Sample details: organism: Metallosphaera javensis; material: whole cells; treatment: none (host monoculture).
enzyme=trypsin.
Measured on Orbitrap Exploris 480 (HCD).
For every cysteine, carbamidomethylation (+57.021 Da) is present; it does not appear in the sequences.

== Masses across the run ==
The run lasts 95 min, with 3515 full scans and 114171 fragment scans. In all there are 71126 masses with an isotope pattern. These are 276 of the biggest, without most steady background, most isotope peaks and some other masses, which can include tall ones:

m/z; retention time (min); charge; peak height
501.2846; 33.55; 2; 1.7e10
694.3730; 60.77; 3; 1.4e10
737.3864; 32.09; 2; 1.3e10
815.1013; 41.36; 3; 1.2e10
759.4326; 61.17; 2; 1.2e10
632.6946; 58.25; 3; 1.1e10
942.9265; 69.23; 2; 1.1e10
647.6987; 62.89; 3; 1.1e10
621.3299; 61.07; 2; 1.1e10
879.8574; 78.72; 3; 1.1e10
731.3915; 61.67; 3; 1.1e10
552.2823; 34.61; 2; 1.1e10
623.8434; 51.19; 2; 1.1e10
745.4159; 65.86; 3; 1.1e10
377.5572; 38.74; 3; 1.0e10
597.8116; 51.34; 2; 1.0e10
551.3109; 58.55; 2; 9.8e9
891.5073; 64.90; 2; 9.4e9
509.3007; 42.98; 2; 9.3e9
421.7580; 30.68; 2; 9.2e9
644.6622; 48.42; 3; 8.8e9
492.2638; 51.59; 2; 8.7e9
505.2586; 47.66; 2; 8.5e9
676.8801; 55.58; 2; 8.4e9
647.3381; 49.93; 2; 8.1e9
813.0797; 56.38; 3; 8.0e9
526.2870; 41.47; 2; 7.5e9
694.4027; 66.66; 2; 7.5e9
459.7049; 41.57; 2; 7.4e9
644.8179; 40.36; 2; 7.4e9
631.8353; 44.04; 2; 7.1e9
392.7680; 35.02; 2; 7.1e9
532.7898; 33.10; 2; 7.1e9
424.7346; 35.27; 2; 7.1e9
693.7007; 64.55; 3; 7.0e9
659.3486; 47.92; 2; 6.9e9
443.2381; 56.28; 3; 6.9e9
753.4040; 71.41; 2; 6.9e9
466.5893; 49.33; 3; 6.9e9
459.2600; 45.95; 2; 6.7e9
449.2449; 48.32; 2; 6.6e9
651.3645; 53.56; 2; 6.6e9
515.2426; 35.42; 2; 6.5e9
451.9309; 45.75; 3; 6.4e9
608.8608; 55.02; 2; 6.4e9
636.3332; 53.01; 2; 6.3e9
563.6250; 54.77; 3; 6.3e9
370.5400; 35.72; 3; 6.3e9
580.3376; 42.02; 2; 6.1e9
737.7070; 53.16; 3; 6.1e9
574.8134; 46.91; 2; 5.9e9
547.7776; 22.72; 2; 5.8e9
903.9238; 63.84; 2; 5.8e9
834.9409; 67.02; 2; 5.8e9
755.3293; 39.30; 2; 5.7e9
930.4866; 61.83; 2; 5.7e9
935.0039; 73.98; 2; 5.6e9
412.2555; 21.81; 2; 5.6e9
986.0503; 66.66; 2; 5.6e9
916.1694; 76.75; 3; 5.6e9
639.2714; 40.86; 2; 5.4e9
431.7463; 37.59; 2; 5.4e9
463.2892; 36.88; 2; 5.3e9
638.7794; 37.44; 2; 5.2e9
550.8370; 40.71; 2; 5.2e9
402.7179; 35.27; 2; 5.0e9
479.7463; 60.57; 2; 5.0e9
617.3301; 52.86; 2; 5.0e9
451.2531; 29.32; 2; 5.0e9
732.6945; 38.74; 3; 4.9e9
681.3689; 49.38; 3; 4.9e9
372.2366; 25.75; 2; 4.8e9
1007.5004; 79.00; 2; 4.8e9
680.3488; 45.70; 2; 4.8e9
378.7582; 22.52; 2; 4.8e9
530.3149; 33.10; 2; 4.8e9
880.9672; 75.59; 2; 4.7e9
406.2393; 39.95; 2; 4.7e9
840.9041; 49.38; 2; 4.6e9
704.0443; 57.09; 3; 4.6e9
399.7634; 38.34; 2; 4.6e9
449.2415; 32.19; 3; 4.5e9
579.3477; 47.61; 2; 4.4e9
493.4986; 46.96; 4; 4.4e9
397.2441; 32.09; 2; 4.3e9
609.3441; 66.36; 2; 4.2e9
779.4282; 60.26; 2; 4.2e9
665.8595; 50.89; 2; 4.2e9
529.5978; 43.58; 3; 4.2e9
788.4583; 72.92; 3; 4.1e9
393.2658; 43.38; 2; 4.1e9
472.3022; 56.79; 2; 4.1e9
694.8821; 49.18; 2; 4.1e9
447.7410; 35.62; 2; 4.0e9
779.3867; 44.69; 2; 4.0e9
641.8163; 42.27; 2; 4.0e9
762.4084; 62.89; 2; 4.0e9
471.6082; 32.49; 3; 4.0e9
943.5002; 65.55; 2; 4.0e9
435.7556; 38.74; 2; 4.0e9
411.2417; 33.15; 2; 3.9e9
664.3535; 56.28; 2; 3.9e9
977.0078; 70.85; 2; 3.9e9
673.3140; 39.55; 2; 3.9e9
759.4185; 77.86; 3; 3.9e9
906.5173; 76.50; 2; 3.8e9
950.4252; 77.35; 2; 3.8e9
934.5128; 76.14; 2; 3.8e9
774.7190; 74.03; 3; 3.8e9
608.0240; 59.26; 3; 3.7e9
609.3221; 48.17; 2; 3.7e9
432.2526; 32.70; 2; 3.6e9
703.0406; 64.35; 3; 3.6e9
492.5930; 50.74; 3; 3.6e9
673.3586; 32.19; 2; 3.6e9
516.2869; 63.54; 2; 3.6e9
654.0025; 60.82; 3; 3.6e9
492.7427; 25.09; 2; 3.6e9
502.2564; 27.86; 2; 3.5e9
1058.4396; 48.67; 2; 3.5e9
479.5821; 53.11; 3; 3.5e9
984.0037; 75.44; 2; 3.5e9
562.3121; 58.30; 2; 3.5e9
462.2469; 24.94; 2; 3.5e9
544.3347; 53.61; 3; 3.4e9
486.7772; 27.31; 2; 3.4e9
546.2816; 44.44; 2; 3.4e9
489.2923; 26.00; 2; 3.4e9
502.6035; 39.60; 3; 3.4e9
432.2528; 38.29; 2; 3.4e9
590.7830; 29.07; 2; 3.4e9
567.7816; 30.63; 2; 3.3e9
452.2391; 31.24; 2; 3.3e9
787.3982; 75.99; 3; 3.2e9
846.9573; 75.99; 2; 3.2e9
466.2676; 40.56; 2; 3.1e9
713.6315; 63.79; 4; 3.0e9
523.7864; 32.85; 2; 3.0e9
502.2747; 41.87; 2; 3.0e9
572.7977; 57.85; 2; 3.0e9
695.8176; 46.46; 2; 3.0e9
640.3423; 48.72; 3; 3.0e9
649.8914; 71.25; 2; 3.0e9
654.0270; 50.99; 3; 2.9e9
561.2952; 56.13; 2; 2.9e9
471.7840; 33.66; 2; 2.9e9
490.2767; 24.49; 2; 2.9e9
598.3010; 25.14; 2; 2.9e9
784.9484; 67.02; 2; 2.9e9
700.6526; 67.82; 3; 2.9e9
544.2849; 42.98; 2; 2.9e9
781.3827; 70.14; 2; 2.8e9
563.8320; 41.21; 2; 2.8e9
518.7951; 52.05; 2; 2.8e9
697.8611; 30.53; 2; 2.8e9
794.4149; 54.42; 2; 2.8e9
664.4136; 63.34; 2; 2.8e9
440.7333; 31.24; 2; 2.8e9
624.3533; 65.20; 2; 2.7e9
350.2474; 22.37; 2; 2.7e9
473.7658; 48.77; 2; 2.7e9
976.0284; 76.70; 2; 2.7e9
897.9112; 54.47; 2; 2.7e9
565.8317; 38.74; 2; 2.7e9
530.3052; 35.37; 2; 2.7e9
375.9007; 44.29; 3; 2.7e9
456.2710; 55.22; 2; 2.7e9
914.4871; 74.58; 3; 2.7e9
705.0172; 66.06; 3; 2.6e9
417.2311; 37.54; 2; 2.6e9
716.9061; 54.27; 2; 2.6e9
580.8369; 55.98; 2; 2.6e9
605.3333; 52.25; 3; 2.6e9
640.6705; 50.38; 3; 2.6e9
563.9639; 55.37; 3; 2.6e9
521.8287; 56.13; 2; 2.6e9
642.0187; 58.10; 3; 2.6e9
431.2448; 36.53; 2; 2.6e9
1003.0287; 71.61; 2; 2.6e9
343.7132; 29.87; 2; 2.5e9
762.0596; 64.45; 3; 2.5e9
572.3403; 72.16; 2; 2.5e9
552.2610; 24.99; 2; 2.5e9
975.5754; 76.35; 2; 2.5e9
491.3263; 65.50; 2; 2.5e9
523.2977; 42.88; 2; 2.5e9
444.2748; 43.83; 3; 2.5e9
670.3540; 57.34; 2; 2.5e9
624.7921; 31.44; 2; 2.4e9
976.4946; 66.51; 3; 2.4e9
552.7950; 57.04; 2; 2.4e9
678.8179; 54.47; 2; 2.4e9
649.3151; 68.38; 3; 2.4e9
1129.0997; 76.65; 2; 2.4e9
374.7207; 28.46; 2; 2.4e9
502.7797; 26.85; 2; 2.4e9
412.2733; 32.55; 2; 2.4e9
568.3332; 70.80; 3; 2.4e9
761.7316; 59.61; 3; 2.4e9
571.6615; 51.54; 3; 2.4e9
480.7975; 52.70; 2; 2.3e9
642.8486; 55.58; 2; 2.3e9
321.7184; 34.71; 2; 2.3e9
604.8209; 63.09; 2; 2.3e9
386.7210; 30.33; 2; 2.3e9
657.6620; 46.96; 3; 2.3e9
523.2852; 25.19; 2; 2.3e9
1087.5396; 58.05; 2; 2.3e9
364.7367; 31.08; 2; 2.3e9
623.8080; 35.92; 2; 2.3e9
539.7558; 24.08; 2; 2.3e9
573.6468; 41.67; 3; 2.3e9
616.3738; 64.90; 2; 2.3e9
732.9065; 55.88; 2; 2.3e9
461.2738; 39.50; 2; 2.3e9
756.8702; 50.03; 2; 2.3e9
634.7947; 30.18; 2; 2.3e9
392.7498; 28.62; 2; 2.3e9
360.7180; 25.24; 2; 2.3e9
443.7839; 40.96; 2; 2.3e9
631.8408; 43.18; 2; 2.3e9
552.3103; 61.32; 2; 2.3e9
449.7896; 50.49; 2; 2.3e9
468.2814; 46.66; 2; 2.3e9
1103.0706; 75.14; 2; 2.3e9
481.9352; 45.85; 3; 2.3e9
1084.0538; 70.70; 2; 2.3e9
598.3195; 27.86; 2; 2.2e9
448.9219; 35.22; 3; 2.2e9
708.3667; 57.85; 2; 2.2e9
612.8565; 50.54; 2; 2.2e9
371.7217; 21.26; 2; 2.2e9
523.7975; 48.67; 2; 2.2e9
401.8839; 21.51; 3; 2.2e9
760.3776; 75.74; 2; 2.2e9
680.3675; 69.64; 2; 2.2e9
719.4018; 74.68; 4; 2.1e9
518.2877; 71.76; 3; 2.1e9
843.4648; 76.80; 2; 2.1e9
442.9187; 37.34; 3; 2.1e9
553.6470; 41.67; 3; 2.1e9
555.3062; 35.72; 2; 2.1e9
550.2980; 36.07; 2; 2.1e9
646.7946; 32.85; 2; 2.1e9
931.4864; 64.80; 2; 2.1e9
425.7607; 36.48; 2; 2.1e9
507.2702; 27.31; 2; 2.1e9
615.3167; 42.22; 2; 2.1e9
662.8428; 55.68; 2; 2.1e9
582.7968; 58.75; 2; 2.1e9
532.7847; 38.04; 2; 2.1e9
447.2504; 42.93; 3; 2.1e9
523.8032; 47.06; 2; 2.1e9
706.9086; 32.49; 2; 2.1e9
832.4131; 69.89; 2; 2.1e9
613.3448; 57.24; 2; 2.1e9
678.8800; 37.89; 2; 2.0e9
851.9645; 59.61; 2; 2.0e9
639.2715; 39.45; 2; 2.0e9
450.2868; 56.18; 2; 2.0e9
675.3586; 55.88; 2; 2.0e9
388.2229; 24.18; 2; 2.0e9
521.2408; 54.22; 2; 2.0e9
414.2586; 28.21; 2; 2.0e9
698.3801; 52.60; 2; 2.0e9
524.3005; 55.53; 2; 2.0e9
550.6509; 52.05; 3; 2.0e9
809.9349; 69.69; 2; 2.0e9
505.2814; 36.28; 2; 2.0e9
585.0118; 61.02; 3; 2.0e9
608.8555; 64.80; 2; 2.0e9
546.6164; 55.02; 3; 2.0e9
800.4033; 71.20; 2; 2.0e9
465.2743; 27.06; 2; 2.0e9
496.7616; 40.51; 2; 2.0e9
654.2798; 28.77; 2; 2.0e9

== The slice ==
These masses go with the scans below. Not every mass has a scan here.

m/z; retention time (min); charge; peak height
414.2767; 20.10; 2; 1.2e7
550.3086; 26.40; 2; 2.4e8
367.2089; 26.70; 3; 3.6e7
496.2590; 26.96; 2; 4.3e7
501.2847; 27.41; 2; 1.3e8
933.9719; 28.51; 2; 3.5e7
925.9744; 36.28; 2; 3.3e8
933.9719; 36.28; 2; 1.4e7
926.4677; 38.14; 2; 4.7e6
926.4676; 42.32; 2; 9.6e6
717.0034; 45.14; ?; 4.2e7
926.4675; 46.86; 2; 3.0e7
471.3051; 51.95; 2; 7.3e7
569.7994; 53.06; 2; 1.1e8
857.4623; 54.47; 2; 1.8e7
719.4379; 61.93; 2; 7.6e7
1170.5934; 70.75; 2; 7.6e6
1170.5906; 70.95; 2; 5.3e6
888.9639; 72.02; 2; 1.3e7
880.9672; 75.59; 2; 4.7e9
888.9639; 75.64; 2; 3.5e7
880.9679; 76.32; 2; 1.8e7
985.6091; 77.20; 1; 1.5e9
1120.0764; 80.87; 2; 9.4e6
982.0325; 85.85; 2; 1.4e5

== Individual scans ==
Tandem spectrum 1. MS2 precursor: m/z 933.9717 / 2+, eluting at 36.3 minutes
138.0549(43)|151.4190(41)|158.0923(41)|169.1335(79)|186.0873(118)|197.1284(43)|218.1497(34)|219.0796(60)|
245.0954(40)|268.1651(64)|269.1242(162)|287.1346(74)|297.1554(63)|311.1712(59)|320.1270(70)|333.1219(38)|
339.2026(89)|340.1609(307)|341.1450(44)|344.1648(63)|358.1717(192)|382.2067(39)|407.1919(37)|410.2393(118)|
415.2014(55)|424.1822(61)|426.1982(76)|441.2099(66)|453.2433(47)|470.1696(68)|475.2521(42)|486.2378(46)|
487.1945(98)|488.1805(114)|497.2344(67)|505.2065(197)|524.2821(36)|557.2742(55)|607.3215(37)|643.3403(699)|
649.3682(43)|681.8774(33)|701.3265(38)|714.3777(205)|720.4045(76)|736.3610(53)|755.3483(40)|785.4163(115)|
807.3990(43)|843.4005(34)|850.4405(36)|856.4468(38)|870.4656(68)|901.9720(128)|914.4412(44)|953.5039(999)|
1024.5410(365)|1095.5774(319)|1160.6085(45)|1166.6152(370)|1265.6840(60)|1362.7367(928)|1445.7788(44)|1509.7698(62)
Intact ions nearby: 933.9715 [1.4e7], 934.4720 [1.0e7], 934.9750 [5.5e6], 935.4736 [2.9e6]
Likeliest peptide: NATAM[Oxidation]PVAAAPAAAPAQEAK
Chance of being right: 0.99
Assigned peaks:
158.0923 a2
169.1335 int(PV-CO)
186.0873 b2
197.1284 int(PV)
218.1497 y2
219.0796 int(AM[Oxidation])
245.0954 int(M[Oxidation]P)
268.1651 int(PVA)
269.1242 b3-H2O
287.1346 b3
297.1554 int(PAQ)
311.1712 int(AAAP)
320.1270 int(TAM[Oxidation])
339.2026 int(PVAA)
340.1609 b4-H2O
341.1450 b4-NH3
344.1648 int(M[Oxidation]PV)
358.1717 b4
410.2393 int(PVAAA)
415.2014 int(AM[Oxidation]PV)
426.1982 int(PAQE)
441.2099 b5-CH4SO
475.2521 y4
487.1945 b5-H2O
488.1805 b5-NH3
497.2344 int(PAQEA)
505.2065 b5
643.3403 y6
681.8774 y15^2
701.3265 b7
714.3777 y7
785.4163 y8
843.4005 b9
850.4405 b10-CH4SO
856.4468 y9
901.9720 precursor-CH4SO^2
914.4412 b10
953.5039 y10
1024.5410 y11
1095.5774 y12
1160.6085 b14-CH4SO
1166.6152 y13
1265.6840 y14
1362.7367 y15
1445.7788 y16-CH4SO
1509.7698 y16

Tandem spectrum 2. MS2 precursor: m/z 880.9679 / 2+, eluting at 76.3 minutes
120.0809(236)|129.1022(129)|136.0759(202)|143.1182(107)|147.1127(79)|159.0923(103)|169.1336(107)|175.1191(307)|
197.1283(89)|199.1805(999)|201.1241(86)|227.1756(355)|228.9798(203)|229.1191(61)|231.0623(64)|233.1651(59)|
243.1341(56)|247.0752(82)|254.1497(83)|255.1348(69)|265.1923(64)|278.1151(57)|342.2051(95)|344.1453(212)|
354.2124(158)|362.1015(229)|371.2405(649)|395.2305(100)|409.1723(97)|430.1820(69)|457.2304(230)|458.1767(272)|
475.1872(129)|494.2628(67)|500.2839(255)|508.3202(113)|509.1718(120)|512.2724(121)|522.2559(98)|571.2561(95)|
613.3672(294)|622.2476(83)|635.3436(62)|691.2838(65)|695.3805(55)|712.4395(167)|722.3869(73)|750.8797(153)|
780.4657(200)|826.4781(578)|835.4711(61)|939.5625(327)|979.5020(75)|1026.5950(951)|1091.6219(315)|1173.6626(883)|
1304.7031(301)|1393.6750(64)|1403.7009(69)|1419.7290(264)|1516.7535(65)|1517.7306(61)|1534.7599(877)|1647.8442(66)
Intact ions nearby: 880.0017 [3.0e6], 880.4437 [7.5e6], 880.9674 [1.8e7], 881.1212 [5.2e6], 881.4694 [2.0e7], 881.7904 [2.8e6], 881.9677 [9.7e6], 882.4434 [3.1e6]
Likeliest peptide: unidentified

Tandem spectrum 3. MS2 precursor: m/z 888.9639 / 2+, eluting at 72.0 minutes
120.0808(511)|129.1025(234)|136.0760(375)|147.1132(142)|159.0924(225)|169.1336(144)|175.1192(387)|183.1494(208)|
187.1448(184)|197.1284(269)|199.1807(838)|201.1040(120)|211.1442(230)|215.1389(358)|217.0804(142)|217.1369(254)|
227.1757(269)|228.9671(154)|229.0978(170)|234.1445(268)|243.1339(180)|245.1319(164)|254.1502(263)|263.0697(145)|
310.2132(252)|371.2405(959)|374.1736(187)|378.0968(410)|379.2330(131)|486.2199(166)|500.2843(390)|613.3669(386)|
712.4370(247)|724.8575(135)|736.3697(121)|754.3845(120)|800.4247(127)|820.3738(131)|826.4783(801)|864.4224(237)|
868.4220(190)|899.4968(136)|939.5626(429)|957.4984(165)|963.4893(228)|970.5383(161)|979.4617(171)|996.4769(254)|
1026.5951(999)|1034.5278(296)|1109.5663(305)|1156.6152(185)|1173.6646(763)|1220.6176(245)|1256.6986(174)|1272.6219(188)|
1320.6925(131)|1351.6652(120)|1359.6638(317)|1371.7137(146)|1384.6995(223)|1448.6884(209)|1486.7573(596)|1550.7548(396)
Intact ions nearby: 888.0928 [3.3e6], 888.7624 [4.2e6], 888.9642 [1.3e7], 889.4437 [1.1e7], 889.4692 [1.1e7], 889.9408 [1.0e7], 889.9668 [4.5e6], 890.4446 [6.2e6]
Likeliest peptide: not identified

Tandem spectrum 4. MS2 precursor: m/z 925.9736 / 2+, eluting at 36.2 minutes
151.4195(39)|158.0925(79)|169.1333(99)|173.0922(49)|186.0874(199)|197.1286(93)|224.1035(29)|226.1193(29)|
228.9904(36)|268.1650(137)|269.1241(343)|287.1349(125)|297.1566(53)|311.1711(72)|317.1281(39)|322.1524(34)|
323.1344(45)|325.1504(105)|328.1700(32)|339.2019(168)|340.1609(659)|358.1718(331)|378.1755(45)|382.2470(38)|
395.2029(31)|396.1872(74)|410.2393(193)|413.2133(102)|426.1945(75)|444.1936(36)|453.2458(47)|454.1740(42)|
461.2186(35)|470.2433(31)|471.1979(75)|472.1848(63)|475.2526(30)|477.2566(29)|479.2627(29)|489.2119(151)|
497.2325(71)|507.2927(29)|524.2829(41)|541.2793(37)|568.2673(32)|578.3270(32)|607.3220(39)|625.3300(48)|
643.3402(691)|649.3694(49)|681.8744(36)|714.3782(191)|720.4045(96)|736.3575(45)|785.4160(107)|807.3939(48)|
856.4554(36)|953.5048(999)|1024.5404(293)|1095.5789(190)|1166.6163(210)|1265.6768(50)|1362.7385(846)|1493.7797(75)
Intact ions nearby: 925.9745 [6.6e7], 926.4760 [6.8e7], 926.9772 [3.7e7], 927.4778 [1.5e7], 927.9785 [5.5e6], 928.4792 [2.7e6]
Against scan 1, this peptide measures about 16.00 Da lighter. The peaks in common include that scan's y9, y10, y11, y12, y13, y14, y15 and y15^2. Shifted by that mass: scan 1's b5 to 489.2119, y16 to 1493.7797.
Likeliest peptide: NATAMPVAAAPAAAPAQEAK
Chance of being right: 0.99
Assigned peaks:
158.0925 a2
169.1333 int(PV-CO)
173.0922 int(AT)
186.0874 b2
197.1286 int(PV)
268.1650 int(PVA)
269.1241 b3-H2O
287.1349 b3
297.1566 int(PAQ)
311.1711 int(AAAP)
328.1700 int(MPV)
339.2019 int(PVAA)
340.1609 b4-H2O
358.1718 b4
410.2393 int(PVAAA)
461.2186 a5
471.1979 b5-H2O
472.1848 b5-NH3
475.2526 y4
477.2566 y10^2
479.2627 int(PAAAPA)
489.2119 b5
497.2325 int(PAQEA)
507.2927 int(PVAAAP)
625.3300 y6-H2O
643.3402 y6
681.8744 y15^2
714.3782 y7
785.4160 y8
856.4554 y9
953.5048 y10
1024.5404 y11
1095.5789 y12
1166.6163 y13
1265.6768 y14
1362.7385 y15
1493.7797 y16

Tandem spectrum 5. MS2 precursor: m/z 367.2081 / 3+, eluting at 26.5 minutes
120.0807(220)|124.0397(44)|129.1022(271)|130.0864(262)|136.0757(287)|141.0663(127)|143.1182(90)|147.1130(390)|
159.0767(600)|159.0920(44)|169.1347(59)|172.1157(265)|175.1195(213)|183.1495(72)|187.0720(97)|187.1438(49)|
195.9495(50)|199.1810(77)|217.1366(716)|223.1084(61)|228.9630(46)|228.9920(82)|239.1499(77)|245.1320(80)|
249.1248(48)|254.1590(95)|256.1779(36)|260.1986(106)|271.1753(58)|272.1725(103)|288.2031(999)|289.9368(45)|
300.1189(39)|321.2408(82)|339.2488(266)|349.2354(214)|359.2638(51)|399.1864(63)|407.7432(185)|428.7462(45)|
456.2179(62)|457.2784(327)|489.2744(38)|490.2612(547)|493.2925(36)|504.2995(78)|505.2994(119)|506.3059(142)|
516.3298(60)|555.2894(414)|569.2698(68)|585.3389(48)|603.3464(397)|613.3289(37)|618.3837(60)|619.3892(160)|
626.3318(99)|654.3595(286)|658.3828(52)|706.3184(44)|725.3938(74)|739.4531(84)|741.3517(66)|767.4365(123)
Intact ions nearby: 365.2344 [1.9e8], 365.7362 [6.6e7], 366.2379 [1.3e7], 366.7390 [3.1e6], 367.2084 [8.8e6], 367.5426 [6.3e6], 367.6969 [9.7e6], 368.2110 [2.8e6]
Likeliest peptide: DAVRPSDVIK
Chance of being right: 0.99
Assigned peaks:
129.1022 y1-H2O
130.0864 y1-NH3
147.1130 y1
159.0767 a2
187.0720 b2
260.1986 y2
300.1189 int(PSD)
359.2638 y3
399.1864 int(PSDV)
407.7432 y7^2
456.2179 int(RPSD)
457.2784 y8^2
626.3318 b6
658.3828 y6
741.3517 b7

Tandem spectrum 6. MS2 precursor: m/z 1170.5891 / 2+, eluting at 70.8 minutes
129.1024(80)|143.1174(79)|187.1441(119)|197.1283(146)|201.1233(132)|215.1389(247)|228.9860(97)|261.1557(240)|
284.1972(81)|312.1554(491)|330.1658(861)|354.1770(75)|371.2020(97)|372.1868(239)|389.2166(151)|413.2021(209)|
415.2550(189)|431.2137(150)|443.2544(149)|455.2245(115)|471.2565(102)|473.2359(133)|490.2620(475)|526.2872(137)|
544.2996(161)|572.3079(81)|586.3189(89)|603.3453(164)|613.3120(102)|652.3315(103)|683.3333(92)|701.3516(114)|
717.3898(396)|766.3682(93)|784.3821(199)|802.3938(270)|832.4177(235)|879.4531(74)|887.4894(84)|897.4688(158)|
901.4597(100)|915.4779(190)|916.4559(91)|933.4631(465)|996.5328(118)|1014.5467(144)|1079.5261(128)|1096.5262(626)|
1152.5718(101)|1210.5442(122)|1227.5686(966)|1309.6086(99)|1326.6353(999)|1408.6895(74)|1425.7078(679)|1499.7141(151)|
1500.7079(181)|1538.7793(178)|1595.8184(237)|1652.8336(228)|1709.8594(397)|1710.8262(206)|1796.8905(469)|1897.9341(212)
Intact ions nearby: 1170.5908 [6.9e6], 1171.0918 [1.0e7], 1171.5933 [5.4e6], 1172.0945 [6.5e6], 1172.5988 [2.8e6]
Likeliest peptide: LTDLTSGGGLVVMYTDNLTQNK
Chance of being right: 0.99
Assigned peaks:
129.1024 y1-H2O
187.1441 a2
197.1283 b2-H2O
215.1389 b2
261.1557 y2
312.1554 b3-H2O
330.1658 b3
371.2020 y3-H2O
372.1868 y3-NH3
389.2166 y3
415.2550 a4
431.2137 int(TDLT)
443.2544 b4
473.2359 y4-NH3
490.2620 y4
526.2872 b5-H2O
544.2996 b5
586.3189 y5-NH3
603.3453 y5
717.3898 y6
784.3821 b9-H2O
802.3938 b9
832.4177 y7
887.4894 a10
897.4688 b10-H2O
915.4779 b10
933.4631 y8
996.5328 b11-H2O
1014.5467 b11
1096.5262 y9
1210.5442 y10-NH3
1227.5686 y10
1309.6086 y11-NH3
1326.6353 y11
1408.6895 y12-NH3
1425.7078 y12
1538.7793 y13
1595.8184 y14
1652.8336 y15
1709.8594 y16
1796.8905 y17
1897.9341 y18

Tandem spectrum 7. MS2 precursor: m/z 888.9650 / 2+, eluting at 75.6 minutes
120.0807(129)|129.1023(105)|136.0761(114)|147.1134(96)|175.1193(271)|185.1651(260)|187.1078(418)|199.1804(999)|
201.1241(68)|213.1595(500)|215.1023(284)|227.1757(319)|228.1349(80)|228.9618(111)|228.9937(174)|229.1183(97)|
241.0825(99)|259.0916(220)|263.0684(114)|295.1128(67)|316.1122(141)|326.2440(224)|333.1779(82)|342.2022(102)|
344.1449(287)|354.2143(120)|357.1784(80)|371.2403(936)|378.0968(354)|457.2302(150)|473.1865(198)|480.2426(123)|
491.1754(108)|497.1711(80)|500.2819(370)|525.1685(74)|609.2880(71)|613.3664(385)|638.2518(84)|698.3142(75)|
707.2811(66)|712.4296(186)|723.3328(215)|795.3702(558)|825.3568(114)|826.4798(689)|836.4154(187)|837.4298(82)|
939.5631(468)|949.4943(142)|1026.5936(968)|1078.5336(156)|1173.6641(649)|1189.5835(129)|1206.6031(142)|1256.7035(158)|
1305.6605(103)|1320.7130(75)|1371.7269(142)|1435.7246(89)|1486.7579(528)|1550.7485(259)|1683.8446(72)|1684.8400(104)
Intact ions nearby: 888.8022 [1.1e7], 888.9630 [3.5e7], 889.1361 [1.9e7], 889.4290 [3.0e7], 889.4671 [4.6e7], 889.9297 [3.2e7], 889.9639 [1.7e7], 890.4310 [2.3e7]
Likeliest peptide: no reliable match

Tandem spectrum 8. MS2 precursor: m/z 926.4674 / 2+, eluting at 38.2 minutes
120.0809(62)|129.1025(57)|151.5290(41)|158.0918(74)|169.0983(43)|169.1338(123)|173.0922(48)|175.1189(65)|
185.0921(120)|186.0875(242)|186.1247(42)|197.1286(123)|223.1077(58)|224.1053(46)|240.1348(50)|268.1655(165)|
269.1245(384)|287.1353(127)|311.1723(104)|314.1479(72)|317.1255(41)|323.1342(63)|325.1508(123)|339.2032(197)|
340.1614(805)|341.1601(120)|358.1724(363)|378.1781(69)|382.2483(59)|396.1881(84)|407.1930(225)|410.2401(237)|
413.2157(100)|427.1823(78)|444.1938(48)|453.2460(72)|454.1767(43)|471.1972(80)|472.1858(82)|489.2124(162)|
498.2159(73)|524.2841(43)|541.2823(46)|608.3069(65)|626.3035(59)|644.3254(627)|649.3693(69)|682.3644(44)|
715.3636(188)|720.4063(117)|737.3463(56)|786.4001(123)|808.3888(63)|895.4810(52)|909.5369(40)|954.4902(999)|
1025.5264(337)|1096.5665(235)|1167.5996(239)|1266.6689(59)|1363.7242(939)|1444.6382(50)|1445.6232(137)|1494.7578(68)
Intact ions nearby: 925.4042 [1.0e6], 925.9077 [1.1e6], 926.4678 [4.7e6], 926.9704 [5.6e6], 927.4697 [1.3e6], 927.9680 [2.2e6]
Compared with scan 4, the neutral mass is about 0.99 Da heavier. Shared peaks include that scan's b2, b3, b4 and b5. Shifted by that mass: scan 4's y6 to 644.3254, y7 to 715.3636, y8 to 786.4001, y10 to 954.4902, y11 to 1025.5264.
Likeliest peptide: NATAMPVAAAPAAAPAQ[Deamidated]EAK
Chance of being right: 0.90
Assigned peaks:
129.1025 y1-H2O
158.0918 a2
169.0983 int(AP)
169.1338 int(PV-CO)
173.0922 int(AT)
186.0875 b2
197.1286 int(PV)
240.1348 int(AAP)
268.1655 int(PVA)
269.1245 b3-H2O
287.1353 b3
311.1723 int(AAAP)
339.2032 int(PVAA)
340.1614 b4-H2O
358.1724 b4
410.2401 int(PVAAA)
427.1823 int(PAQ[Deamidated]E)
471.1972 b5-H2O
472.1858 b5-NH3
489.2124 b5
644.3254 y6
682.3644 y15^2
715.3636 y7
786.4001 y8
954.4902 y10
1025.5264 y11
1096.5665 y12
1167.5996 y13
1266.6689 y14
1363.7242 y15
1494.7578 y16

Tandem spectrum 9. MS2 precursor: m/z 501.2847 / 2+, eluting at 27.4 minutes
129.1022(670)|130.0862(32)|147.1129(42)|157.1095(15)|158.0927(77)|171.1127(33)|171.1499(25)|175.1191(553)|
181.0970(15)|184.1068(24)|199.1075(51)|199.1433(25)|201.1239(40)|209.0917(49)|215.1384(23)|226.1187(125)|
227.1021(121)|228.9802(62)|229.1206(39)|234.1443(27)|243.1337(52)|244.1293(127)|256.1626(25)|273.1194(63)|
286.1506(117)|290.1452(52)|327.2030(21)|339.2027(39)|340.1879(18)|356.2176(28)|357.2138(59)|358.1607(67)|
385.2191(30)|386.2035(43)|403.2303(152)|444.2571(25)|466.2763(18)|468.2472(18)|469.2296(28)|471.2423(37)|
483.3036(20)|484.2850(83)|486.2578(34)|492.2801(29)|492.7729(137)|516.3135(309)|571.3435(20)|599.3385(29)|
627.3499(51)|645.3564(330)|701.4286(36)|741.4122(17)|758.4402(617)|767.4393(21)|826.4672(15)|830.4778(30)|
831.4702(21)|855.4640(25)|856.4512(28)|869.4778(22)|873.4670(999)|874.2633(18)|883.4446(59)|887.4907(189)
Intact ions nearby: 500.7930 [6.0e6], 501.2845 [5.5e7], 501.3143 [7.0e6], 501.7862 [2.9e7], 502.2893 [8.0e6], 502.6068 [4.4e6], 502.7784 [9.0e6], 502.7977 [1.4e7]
Likeliest peptide: KDLEIIDR
Chance of being right: 0.99
Assigned peaks:
157.1095 y1-H2O
158.0927 y1-NH3
175.1191 y1
215.1384 int(LE-CO)
226.1187 b2-H2O
227.1021 b2-NH3
243.1337 int(LE)
244.1293 b2
273.1194 y2-NH3
290.1452 y2
339.2027 b3-H2O
340.1879 b3-NH3
356.2176 int(LEI)
357.2138 b3
358.1607 int(DLE)
385.2191 y3-H2O
386.2035 y3-NH3
403.2303 y3
468.2472 b4-H2O
469.2296 b4-NH3
471.2423 int(DLEI)
486.2578 b4
492.2801 precursor-H2O^2
492.7729 precursor-NH3^2
516.3135 y4
571.3435 a5
599.3385 b5
627.3499 y5-H2O
645.3564 y5
741.4122 y6-NH3
758.4402 y6
855.4640 y7-H2O
873.4670 y7

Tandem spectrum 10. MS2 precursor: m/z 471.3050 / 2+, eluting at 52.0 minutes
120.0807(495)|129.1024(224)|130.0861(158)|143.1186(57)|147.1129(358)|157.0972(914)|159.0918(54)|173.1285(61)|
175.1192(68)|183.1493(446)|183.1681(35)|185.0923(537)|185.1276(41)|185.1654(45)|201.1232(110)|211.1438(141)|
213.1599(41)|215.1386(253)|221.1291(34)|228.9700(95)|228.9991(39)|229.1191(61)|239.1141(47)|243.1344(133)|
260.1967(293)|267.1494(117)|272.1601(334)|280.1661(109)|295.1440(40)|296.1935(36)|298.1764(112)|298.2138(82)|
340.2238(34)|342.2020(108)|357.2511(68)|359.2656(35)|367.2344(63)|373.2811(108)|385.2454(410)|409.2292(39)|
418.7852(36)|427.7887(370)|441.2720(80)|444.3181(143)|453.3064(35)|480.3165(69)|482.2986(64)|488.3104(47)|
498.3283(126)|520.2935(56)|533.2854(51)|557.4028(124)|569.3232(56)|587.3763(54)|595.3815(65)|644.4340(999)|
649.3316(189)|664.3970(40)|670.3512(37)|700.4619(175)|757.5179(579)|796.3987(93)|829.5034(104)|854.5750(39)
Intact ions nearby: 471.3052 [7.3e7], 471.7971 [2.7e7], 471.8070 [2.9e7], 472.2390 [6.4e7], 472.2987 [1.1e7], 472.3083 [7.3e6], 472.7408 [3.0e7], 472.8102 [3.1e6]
Likeliest peptide: SPISLALIK
Chance of being right: 0.99
Assigned peaks:
129.1024 y1-H2O
130.0861 y1-NH3
147.1129 y1
157.0972 a2
173.1285 int(IS-CO)
183.1493 int(PI-CO)
185.0923 b2
185.1276 int(LA)
201.1232 int(IS)
211.1438 int(PI)
260.1967 y2
272.1601 int(SLA)
280.1661 b3-H2O
298.1764 b3
298.2138 int(LAL)
373.2811 y3
385.2454 int(ISLA)
418.7852 y8-H2O^2
427.7887 y8^2
444.3181 y4
482.2986 int(PISLA)
557.4028 y5
595.3815 int(PISLAL)
644.4340 y6
664.3970 b7-H2O
757.5179 y7
854.5750 y8
Probably mixed in: LELVEVIK/2 at m/z 471.80, with b2 243.1344, y3 359.2656, y4 488.3104, y5 587.3763, y6 700.4619, y7 829.5034

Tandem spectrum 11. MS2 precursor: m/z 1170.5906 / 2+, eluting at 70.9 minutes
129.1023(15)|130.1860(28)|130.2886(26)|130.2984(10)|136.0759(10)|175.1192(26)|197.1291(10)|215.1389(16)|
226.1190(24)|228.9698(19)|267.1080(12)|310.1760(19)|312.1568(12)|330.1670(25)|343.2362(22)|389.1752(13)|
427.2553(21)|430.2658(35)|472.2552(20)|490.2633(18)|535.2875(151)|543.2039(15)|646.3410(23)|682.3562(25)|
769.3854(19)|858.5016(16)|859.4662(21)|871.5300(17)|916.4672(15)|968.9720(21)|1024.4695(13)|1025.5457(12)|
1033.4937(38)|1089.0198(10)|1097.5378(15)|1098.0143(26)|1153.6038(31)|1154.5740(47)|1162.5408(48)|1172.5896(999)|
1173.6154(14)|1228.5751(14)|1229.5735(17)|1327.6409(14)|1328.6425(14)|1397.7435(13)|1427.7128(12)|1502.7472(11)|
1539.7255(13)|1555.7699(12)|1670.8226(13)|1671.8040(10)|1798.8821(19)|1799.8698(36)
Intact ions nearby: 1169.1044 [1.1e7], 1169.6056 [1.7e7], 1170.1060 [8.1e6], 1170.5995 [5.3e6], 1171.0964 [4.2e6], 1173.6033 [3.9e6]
Same precursor as scan 6 and at about the same time. Recurring here: scan 6's b2, b3 and y4.
Likeliest peptide: LTDLTSGGGLVVMYTDNLTQNK
Chance of being right: 0.60
Assigned peaks:
129.1023 y1-H2O
136.0759 imm Y
197.1291 b2-H2O
215.1389 b2
312.1568 b3-H2O
330.1670 b3
472.2552 y4-H2O
490.2633 y4

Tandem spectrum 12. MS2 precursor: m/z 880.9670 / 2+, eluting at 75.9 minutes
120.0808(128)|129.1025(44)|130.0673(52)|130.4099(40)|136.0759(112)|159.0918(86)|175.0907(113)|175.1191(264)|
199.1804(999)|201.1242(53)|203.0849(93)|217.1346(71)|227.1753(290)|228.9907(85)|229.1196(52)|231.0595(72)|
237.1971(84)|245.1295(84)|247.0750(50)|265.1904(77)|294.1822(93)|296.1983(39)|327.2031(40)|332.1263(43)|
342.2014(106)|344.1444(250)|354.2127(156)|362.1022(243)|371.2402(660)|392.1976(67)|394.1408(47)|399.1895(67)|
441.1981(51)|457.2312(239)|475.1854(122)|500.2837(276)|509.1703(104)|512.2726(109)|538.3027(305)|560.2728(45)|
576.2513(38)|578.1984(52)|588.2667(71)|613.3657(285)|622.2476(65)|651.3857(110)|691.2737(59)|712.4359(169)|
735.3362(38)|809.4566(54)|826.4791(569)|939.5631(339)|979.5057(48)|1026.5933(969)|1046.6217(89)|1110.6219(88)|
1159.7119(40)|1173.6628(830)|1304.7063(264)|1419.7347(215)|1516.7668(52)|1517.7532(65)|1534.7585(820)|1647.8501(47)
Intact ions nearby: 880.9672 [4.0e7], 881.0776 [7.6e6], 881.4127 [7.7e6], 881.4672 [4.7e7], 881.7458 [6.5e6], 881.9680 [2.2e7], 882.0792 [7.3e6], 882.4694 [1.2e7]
Likeliest peptide: unknown

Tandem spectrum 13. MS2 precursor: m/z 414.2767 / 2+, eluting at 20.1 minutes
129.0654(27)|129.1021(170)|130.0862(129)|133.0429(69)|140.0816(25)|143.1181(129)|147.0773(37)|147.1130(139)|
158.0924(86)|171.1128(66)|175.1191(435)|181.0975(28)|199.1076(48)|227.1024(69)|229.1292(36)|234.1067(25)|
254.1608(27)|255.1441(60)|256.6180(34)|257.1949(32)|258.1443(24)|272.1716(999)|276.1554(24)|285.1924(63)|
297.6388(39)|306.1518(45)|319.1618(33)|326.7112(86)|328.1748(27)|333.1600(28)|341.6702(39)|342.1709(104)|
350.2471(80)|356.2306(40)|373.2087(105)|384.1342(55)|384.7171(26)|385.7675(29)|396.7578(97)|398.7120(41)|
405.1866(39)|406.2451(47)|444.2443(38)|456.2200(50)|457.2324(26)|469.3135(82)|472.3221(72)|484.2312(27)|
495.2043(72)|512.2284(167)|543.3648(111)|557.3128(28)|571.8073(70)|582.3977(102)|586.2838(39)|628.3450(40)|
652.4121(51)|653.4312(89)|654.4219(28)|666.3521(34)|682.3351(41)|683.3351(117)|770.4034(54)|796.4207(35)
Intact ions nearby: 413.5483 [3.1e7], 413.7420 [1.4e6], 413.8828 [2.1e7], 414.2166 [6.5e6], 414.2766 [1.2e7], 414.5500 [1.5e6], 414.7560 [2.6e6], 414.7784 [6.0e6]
Likeliest peptide: unknown

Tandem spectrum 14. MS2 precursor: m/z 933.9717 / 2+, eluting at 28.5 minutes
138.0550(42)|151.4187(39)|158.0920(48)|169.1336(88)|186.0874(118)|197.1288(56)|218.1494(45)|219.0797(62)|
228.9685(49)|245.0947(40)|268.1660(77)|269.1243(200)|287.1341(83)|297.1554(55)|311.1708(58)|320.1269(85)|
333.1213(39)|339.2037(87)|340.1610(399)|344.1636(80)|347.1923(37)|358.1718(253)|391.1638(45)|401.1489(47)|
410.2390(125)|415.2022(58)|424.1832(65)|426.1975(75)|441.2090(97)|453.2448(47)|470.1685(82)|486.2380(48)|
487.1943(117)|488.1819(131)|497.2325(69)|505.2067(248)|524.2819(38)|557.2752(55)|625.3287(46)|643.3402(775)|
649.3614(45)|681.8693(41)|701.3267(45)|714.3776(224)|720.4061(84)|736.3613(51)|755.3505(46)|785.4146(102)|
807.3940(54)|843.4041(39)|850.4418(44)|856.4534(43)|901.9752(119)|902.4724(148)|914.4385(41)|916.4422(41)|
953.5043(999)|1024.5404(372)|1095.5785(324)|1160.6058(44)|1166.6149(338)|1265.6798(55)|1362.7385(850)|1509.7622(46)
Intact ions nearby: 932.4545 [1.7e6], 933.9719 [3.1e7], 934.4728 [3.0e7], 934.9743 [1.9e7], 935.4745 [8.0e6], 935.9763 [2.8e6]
Same precursor as scan 1, but 8 min earlier. The peaks in common include scan 1's y10, y11, y12, y13, y14, y15, y15^2 and y16.
Likeliest peptide: NATAM[Oxidation]PVAAAPAAAPAQEAK
Chance of being right: 0.99
Assigned peaks:
158.0920 a2
169.1336 int(PV-CO)
186.0874 b2
197.1288 int(PV)
218.1494 y2
219.0797 int(AM[Oxidation])
245.0947 int(M[Oxidation]P)
268.1660 int(PVA)
269.1243 b3-H2O
287.1341 b3
297.1554 int(PAQ)
311.1708 int(AAAP)
320.1269 int(TAM[Oxidation])
339.2037 int(PVAA)
340.1610 b4-H2O
344.1636 int(M[Oxidation]PV)
347.1923 y3
358.1718 b4
391.1638 int(ATAM[Oxidation])
410.2390 int(PVAAA)
415.2022 int(AM[Oxidation]PV)
426.1975 int(PAQE)
441.2090 b5-CH4SO
487.1943 b5-H2O
488.1819 b5-NH3
497.2325 int(PAQEA)
505.2067 b5
625.3287 y6-H2O
643.3402 y6
681.8693 y15^2
701.3267 b7
714.3776 y7
785.4146 y8
843.4041 b9
850.4418 b10-CH4SO
856.4534 y9
901.9752 precursor-CH4SO^2
902.4724 precursor-CH4SO^2 M+1
914.4385 b10
953.5043 y10
1024.5404 y11
1095.5785 y12
1160.6058 b14-CH4SO
1166.6149 y13
1265.6798 y14
1362.7385 y15
1509.7622 y16

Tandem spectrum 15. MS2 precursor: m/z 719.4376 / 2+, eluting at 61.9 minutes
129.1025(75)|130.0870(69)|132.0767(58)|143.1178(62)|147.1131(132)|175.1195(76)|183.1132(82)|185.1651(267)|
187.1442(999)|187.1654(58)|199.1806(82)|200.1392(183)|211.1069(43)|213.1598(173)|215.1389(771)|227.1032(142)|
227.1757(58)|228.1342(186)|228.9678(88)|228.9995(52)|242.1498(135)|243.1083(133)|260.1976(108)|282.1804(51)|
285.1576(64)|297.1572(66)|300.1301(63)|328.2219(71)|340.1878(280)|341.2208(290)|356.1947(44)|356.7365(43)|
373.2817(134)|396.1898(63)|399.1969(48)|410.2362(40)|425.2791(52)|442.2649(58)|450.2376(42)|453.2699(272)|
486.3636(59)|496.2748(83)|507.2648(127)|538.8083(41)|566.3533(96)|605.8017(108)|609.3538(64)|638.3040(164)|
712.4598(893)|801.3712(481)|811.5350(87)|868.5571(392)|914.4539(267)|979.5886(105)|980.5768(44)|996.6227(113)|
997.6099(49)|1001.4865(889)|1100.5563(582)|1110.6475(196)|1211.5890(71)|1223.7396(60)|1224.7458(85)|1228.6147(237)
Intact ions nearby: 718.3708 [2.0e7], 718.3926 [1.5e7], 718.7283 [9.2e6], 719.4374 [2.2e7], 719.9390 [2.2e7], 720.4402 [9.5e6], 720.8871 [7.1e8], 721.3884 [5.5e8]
Likeliest peptide: TLLNQGVPEIIIK
Chance of being right: 0.99
Assigned peaks:
129.1025 y1-H2O
130.0870 y1-NH3
147.1131 y1
187.1442 a2
215.1389 b2
260.1976 y2
285.1576 int(QGV)
300.1301 int(NQG)
328.2219 b3
340.1878 int(PEI)
341.2208 int(LLN)
356.1947 int(LNQ)
356.7365 y6^2
373.2817 y3
399.1969 int(NQGV)
442.2649 b4
453.2699 int(PEII)
486.3636 y4
566.3533 int(PEIII)
712.4598 y6
811.5350 y7
868.5571 y8
979.5886 y9-NH3
996.6227 y9
1110.6475 y10
1223.7396 y11
1224.7458 y11 M+1

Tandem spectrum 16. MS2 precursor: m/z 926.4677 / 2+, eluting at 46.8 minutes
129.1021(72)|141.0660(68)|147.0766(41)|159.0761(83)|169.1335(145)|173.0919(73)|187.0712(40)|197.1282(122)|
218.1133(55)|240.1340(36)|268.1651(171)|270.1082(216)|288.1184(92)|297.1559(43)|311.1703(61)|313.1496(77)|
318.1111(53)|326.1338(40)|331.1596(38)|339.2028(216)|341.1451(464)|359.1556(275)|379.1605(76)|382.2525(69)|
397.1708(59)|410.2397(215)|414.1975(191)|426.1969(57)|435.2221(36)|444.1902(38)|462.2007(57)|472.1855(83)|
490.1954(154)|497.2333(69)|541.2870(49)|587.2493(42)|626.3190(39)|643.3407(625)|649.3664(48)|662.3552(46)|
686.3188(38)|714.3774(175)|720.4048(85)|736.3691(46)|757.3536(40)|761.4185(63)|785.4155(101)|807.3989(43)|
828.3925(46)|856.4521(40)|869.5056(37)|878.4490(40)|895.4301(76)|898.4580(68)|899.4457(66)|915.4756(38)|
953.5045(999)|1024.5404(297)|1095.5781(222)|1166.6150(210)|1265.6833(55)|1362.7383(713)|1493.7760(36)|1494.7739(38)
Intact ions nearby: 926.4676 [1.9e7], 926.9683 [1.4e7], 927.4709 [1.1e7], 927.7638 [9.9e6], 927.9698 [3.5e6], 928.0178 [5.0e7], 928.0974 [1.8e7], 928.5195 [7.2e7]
Against scan 4, the neutral mass is about 0.99 Da heavier. Recurring here: scan 4's y9, y10, y11, y12, y13, y14, y15 and y16. Moved by the same mass: scan 4's b2 to 187.0712, b3 to 288.1184, b4 to 359.1556, b5 to 490.1954.
Likeliest peptide: N[Deamidated]ATAMPVAAAPAAAPAQEAK
Chance of being right: 0.99
Assigned peaks:
129.1021 y1-H2O
159.0761 a2
169.1335 int(PV-CO)
173.0919 int(AT)
187.0712 b2
197.1282 int(PV)
240.1340 int(AAP)
268.1651 int(PVA)
270.1082 b3-H2O
288.1184 b3
297.1559 int(PAQ)
311.1703 int(AAAP)
331.1596 a4
339.2028 int(PVAA)
341.1451 b4-H2O
359.1556 b4
410.2397 int(PVAAA)
426.1969 int(PAQE)
462.2007 a5
472.1855 b5-H2O
490.1954 b5
497.2333 int(PAQEA)
587.2493 b6
626.3190 y6-NH3
643.3407 y6
686.3188 b7
714.3774 y7
757.3536 b8
785.4155 y8
828.3925 b9
856.4521 y9
953.5045 y10
1024.5404 y11
1095.5781 y12
1166.6150 y13
1265.6833 y14
1362.7383 y15
1493.7760 y16
1494.7739 y16 M+1

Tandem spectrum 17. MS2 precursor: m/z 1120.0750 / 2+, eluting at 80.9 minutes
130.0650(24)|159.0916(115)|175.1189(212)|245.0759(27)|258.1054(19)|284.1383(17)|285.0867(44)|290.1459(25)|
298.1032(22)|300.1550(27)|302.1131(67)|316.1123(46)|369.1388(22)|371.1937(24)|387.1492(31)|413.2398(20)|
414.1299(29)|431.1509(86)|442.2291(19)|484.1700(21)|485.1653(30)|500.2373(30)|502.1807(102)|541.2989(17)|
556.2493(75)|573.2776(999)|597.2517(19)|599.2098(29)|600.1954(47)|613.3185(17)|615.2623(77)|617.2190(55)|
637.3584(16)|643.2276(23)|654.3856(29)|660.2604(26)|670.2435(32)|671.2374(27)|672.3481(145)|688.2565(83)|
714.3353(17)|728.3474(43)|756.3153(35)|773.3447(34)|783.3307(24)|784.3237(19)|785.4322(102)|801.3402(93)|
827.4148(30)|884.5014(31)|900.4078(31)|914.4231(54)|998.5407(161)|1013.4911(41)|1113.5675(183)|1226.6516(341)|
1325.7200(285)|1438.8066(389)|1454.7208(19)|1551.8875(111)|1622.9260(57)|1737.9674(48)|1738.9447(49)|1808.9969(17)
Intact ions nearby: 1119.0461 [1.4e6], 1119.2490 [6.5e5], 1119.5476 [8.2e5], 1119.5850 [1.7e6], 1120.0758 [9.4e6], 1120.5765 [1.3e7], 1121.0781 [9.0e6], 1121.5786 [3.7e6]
Likeliest peptide: WDEADAILVLDNVLVPWDR
Chance of being right: 0.99
Assigned peaks:
159.0916 imm W
175.1189 y1
245.0759 int(DE)
284.1383 int(PW)
290.1459 y2
298.1032 int(DEA-H2O)
300.1550 int(DAI)
302.1131 b2
316.1123 int(DEA)
371.1937 int(ADAI)
387.1492 int(EADA)
413.2398 int(DAIL)
431.1509 b3
442.2291 int(VLDN)
556.2493 y4-NH3
573.2776 y4
599.2098 b5-H2O
617.2190 b5
660.2604 a6
670.2435 b6-H2O
672.3481 y5
688.2565 b6
773.3447 a7
783.3307 b7-H2O
785.4322 y6
801.3402 b7
884.5014 y7
914.4231 b8
998.5407 y8
1013.4911 b9
1113.5675 y9
1226.6516 y10
1325.7200 y11
1438.8066 y12
1454.7208 b13
1551.8875 y13
1622.9260 y14
1808.9969 y16

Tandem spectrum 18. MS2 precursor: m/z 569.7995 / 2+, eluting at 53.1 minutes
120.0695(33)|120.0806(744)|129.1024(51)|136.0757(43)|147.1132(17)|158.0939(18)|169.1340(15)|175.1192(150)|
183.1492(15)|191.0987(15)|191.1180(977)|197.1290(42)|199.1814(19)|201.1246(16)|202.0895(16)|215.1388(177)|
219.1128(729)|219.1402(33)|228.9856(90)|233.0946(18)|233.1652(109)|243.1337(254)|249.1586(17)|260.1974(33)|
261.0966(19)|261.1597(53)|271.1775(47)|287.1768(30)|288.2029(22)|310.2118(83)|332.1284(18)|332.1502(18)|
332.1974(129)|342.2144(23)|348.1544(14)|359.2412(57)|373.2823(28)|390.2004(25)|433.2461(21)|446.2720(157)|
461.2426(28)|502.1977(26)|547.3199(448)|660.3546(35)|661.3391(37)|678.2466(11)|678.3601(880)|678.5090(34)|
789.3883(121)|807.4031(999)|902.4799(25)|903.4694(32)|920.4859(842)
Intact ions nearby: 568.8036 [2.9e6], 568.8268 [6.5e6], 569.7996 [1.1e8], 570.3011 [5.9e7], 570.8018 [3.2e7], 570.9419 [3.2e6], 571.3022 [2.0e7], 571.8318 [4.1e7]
Likeliest peptide: AFLEMTSALR
Chance of being right: 0.99
Assigned peaks:
120.0806 imm F
158.0939 y1-NH3
175.1192 y1
191.1180 a2
215.1388 int(LE-CO)
219.1128 b2
233.0946 int(MT)
233.1652 int(FL-CO)
243.1337 int(LE)
261.1597 int(FL)
271.1775 y2-NH3
288.2029 y2
332.1974 b3
342.2144 y3-NH3
359.2412 y3
390.2004 int(FLE)
433.2461 a4
446.2720 y4
461.2426 b4
547.3199 y5
660.3546 y6-H2O
661.3391 y6-NH3
678.3601 y6
789.3883 y7-H2O
807.4031 y7
902.4799 y8-H2O
920.4859 y8

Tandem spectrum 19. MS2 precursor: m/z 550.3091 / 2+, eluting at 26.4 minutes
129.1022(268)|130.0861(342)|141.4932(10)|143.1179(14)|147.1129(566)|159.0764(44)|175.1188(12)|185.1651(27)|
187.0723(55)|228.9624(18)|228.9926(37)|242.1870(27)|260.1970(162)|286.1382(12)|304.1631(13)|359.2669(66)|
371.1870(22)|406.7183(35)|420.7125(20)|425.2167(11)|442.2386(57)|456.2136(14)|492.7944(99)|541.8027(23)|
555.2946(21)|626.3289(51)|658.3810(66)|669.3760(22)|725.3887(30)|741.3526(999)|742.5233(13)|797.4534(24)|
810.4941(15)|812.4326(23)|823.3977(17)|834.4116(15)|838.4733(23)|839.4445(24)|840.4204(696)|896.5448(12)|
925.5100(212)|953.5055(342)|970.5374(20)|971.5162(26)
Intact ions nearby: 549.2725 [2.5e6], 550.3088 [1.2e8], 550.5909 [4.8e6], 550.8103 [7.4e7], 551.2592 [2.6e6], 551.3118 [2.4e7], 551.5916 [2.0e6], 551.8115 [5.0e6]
Same neutral mass as scan 5, at another charge and at about the same time. Shared peaks include that scan's b2, b6, b7, y1, y2, y3 and y6.
Likeliest peptide: DAVRPSDVIK
Chance of being right: 0.99
Assigned peaks:
129.1022 y1-H2O
130.0861 y1-NH3
147.1129 y1
159.0764 a2
187.0723 b2
242.1870 y2-H2O
260.1970 y2
286.1382 b3
359.2669 y3
371.1870 b7^2
420.7125 b8^2
425.2167 b4-NH3
442.2386 b4
492.7944 y9^2
541.8027 precursor-NH3^2
626.3289 b6
658.3810 y6
741.3526 b7
797.4534 y7-NH3
823.3977 b8-NH3
840.4204 b8
925.5100 a9
953.5055 b9

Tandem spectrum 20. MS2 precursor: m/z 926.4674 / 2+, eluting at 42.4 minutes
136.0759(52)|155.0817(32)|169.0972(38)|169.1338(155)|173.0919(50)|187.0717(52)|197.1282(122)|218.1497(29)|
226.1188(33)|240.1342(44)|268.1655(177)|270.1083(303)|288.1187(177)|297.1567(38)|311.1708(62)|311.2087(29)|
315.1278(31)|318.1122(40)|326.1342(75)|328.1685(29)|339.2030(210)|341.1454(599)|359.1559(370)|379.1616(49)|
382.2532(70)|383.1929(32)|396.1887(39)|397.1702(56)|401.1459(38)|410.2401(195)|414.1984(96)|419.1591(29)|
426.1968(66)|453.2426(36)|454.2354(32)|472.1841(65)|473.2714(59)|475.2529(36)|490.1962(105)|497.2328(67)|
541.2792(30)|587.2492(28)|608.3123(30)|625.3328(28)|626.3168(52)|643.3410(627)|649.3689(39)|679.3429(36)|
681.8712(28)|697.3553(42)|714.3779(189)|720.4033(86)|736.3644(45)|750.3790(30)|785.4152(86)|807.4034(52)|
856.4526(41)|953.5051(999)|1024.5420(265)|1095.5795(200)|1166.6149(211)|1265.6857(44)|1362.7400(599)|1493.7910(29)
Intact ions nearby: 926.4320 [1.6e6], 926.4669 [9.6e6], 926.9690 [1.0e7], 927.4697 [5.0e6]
The same precursor as scan 16, but 4 min earlier. Shared peaks include scan 16's y9, y10, y11, y12, y13, y14, y15 and y16.
Likeliest peptide: N[Deamidated]ATAMPVAAAPAAAPAQEAK
Chance of being right: 0.98
Assigned peaks:
155.0817 int(AT-H2O)
169.0972 int(AP)
169.1338 int(PV-CO)
173.0919 int(AT)
187.0717 b2
197.1282 int(PV)
218.1497 y2
240.1342 int(AAP)
268.1655 int(PVA)
270.1083 b3-H2O
288.1187 b3
297.1567 int(PAQ)
311.1708 int(AAAP)
328.1685 int(MPV)
339.2030 int(PVAA)
341.1454 b4-H2O
359.1559 b4
410.2401 int(PVAAA)
426.1968 int(PAQE)
472.1841 b5-H2O
475.2529 y4
490.1962 b5
497.2328 int(PAQEA)
587.2492 b6
625.3328 y6-H2O
626.3168 y6-NH3
643.3410 y6
681.8712 y15^2
697.3553 y7-NH3
714.3779 y7
785.4152 y8
856.4526 y9
953.5051 y10
1024.5420 y11
1095.5795 y12
1166.6149 y13
1265.6857 y14
1362.7400 y15
1493.7910 y16

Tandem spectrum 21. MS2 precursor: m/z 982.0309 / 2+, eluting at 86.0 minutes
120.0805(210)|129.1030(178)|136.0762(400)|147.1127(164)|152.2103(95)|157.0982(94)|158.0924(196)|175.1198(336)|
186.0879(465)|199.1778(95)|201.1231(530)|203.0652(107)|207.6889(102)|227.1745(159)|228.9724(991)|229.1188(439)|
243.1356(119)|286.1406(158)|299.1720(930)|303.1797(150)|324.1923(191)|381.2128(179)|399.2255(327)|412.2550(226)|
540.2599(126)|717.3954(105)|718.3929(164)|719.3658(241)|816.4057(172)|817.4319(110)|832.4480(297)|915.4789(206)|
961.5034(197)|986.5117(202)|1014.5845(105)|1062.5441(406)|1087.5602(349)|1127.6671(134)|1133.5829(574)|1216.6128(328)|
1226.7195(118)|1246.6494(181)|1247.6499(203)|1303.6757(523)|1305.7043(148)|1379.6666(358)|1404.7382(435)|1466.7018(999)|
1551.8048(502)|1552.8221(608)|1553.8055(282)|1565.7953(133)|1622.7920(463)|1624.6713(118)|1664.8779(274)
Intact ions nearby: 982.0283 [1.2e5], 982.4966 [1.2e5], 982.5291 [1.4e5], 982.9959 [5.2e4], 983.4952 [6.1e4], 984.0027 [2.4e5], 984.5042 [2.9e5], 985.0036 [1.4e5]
Likeliest peptide: NAIIFTGIATEIGVETSAR
Chance of being right: 0.99
Assigned peaks:
120.0805 imm F
158.0924 a2
175.1198 y1
186.0879 b2
286.1406 int(GVE)
299.1720 b3
399.2255 int(EIGV)
412.2550 b4
717.3954 b7
719.3658 y7
832.4480 y8
961.5034 y9
1062.5441 y10
1133.5829 y11
1246.6494 y12
1247.6499 y12 M+1
1303.6757 y13
1404.7382 y14
1551.8048 y15
1664.8779 y16

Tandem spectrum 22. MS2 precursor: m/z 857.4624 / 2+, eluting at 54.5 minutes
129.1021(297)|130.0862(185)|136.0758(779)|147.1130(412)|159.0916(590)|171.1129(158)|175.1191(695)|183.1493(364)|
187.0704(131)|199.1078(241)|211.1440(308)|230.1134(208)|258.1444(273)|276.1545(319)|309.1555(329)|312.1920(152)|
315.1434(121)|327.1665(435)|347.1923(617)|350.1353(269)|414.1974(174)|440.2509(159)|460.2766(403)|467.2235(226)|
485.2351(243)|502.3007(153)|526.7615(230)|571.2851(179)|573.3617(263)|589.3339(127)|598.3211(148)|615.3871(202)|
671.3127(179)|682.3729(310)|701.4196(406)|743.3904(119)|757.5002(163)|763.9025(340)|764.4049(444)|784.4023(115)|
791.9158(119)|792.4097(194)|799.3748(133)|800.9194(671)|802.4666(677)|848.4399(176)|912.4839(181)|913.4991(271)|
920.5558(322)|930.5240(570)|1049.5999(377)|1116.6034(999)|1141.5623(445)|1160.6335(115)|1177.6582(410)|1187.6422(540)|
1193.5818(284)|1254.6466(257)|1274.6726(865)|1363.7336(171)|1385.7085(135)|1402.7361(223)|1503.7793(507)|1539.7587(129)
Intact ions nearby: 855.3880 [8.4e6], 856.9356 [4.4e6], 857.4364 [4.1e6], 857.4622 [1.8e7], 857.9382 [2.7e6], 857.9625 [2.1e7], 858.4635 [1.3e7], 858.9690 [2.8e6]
Likeliest peptide: IPTQSAWQTGALLAEK
Chance of being right: 0.99
Assigned peaks:
129.1021 y1-H2O
130.0862 y1-NH3
147.1130 y1
159.0916 imm W
171.1129 int(PT-CO)
183.1493 a2
199.1078 int(PT)
211.1440 b2
230.1134 int(TQ)
258.1444 y2-H2O
276.1545 y2
309.1555 int(PTQ-H2O)
312.1920 b3
315.1434 int(WQ)
327.1665 int(PTQ)
347.1923 y3
414.1974 int(PTQS)
440.2509 b4
460.2766 y4
485.2351 int(PTQSA)
573.3617 y5
598.3211 b6
671.3127 int(PTQSAW)
701.4196 y7
743.3904 y14-H2O^2
784.4023 b7
791.9158 y15-H2O^2
792.4097 y15-NH3^2
800.9194 y15^2
802.4666 y8
913.4991 y9-NH3
930.5240 y9
1116.6034 y10
1141.5623 b11
1187.6422 y11
1254.6466 b12
1274.6726 y12
1385.7085 y13-NH3
1402.7361 y13
1503.7793 y14

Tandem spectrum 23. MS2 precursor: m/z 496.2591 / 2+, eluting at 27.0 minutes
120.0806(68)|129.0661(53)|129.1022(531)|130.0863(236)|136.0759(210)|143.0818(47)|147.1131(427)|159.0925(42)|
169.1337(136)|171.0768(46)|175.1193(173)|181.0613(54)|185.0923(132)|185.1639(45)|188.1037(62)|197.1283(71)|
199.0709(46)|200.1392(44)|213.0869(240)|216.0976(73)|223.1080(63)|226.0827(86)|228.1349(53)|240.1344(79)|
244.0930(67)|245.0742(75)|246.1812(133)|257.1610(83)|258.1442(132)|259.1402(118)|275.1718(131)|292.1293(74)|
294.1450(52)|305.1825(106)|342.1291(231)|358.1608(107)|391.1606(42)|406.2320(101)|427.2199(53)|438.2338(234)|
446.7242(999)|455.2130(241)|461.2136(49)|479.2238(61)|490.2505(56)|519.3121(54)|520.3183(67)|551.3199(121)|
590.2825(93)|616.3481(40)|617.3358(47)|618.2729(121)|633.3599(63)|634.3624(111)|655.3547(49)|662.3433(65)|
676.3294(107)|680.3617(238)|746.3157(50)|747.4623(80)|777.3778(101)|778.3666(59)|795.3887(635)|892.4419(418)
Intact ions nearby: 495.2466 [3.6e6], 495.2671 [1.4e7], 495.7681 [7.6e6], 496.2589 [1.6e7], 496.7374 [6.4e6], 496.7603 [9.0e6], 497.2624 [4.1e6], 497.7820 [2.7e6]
Likeliest peptide: VPDELYQK
Chance of being right: 0.99
Assigned peaks:
129.1022 y1-H2O
130.0863 y1-NH3
136.0759 imm Y
147.1131 y1
169.1337 a2
185.0923 int(PD-CO)
197.1283 b2
213.0869 int(PD)
257.1610 y2-H2O
258.1442 y2-NH3
275.1718 y2
292.1293 int(YQ)
294.1450 b3-H2O
342.1291 int(PDE)
358.1608 int(DEL)
438.2338 y3
446.7242 y7^2
455.2130 int(PDEL)
551.3199 y4
618.2729 int(PDELY)
680.3617 y5
777.3778 y6-H2O
778.3666 y6-NH3
795.3887 y6
892.4419 y7
Probably mixed in: ENLNLTGTK/2 at m/z 495.27, with b2 244.0930, y3 305.1825, y4 406.2320, y5 519.3121, y6 633.3599

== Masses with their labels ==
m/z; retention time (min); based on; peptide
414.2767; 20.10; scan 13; not assigned
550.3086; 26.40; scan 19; DAVRPSDVIK
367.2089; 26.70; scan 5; DAVRPSDVIK
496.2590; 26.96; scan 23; VPDELYQK
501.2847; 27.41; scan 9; KDLEIIDR
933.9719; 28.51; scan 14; NATAM[Oxidation]PVAAAPAAAPAQEAK
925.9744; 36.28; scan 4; NATAMPVAAAPAAAPAQEAK
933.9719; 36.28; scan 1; NATAM[Oxidation]PVAAAPAAAPAQEAK
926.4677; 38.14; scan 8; NATAMPVAAAPAAAPAQ[Deamidated]EAK
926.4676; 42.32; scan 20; N[Deamidated]ATAMPVAAAPAAAPAQEAK
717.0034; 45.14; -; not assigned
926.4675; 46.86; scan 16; N[Deamidated]ATAMPVAAAPAAAPAQEAK
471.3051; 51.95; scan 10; SPISLALIK
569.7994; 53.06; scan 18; AFLEMTSALR
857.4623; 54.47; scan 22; IPTQSAWQTGALLAEK
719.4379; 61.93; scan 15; TLLNQGVPEIIIK
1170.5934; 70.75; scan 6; LTDLTSGGGLVVMYTDNLTQNK
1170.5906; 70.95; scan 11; LTDLTSGGGLVVMYTDNLTQNK (uncertain)
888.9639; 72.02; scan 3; not assigned
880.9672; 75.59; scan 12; not assigned
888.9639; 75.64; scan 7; not assigned
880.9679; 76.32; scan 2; not assigned
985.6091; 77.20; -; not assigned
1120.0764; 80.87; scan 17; WDEADAILVLDNVLVPWDR
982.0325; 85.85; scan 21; NAIIFTGIATEIGVETSAR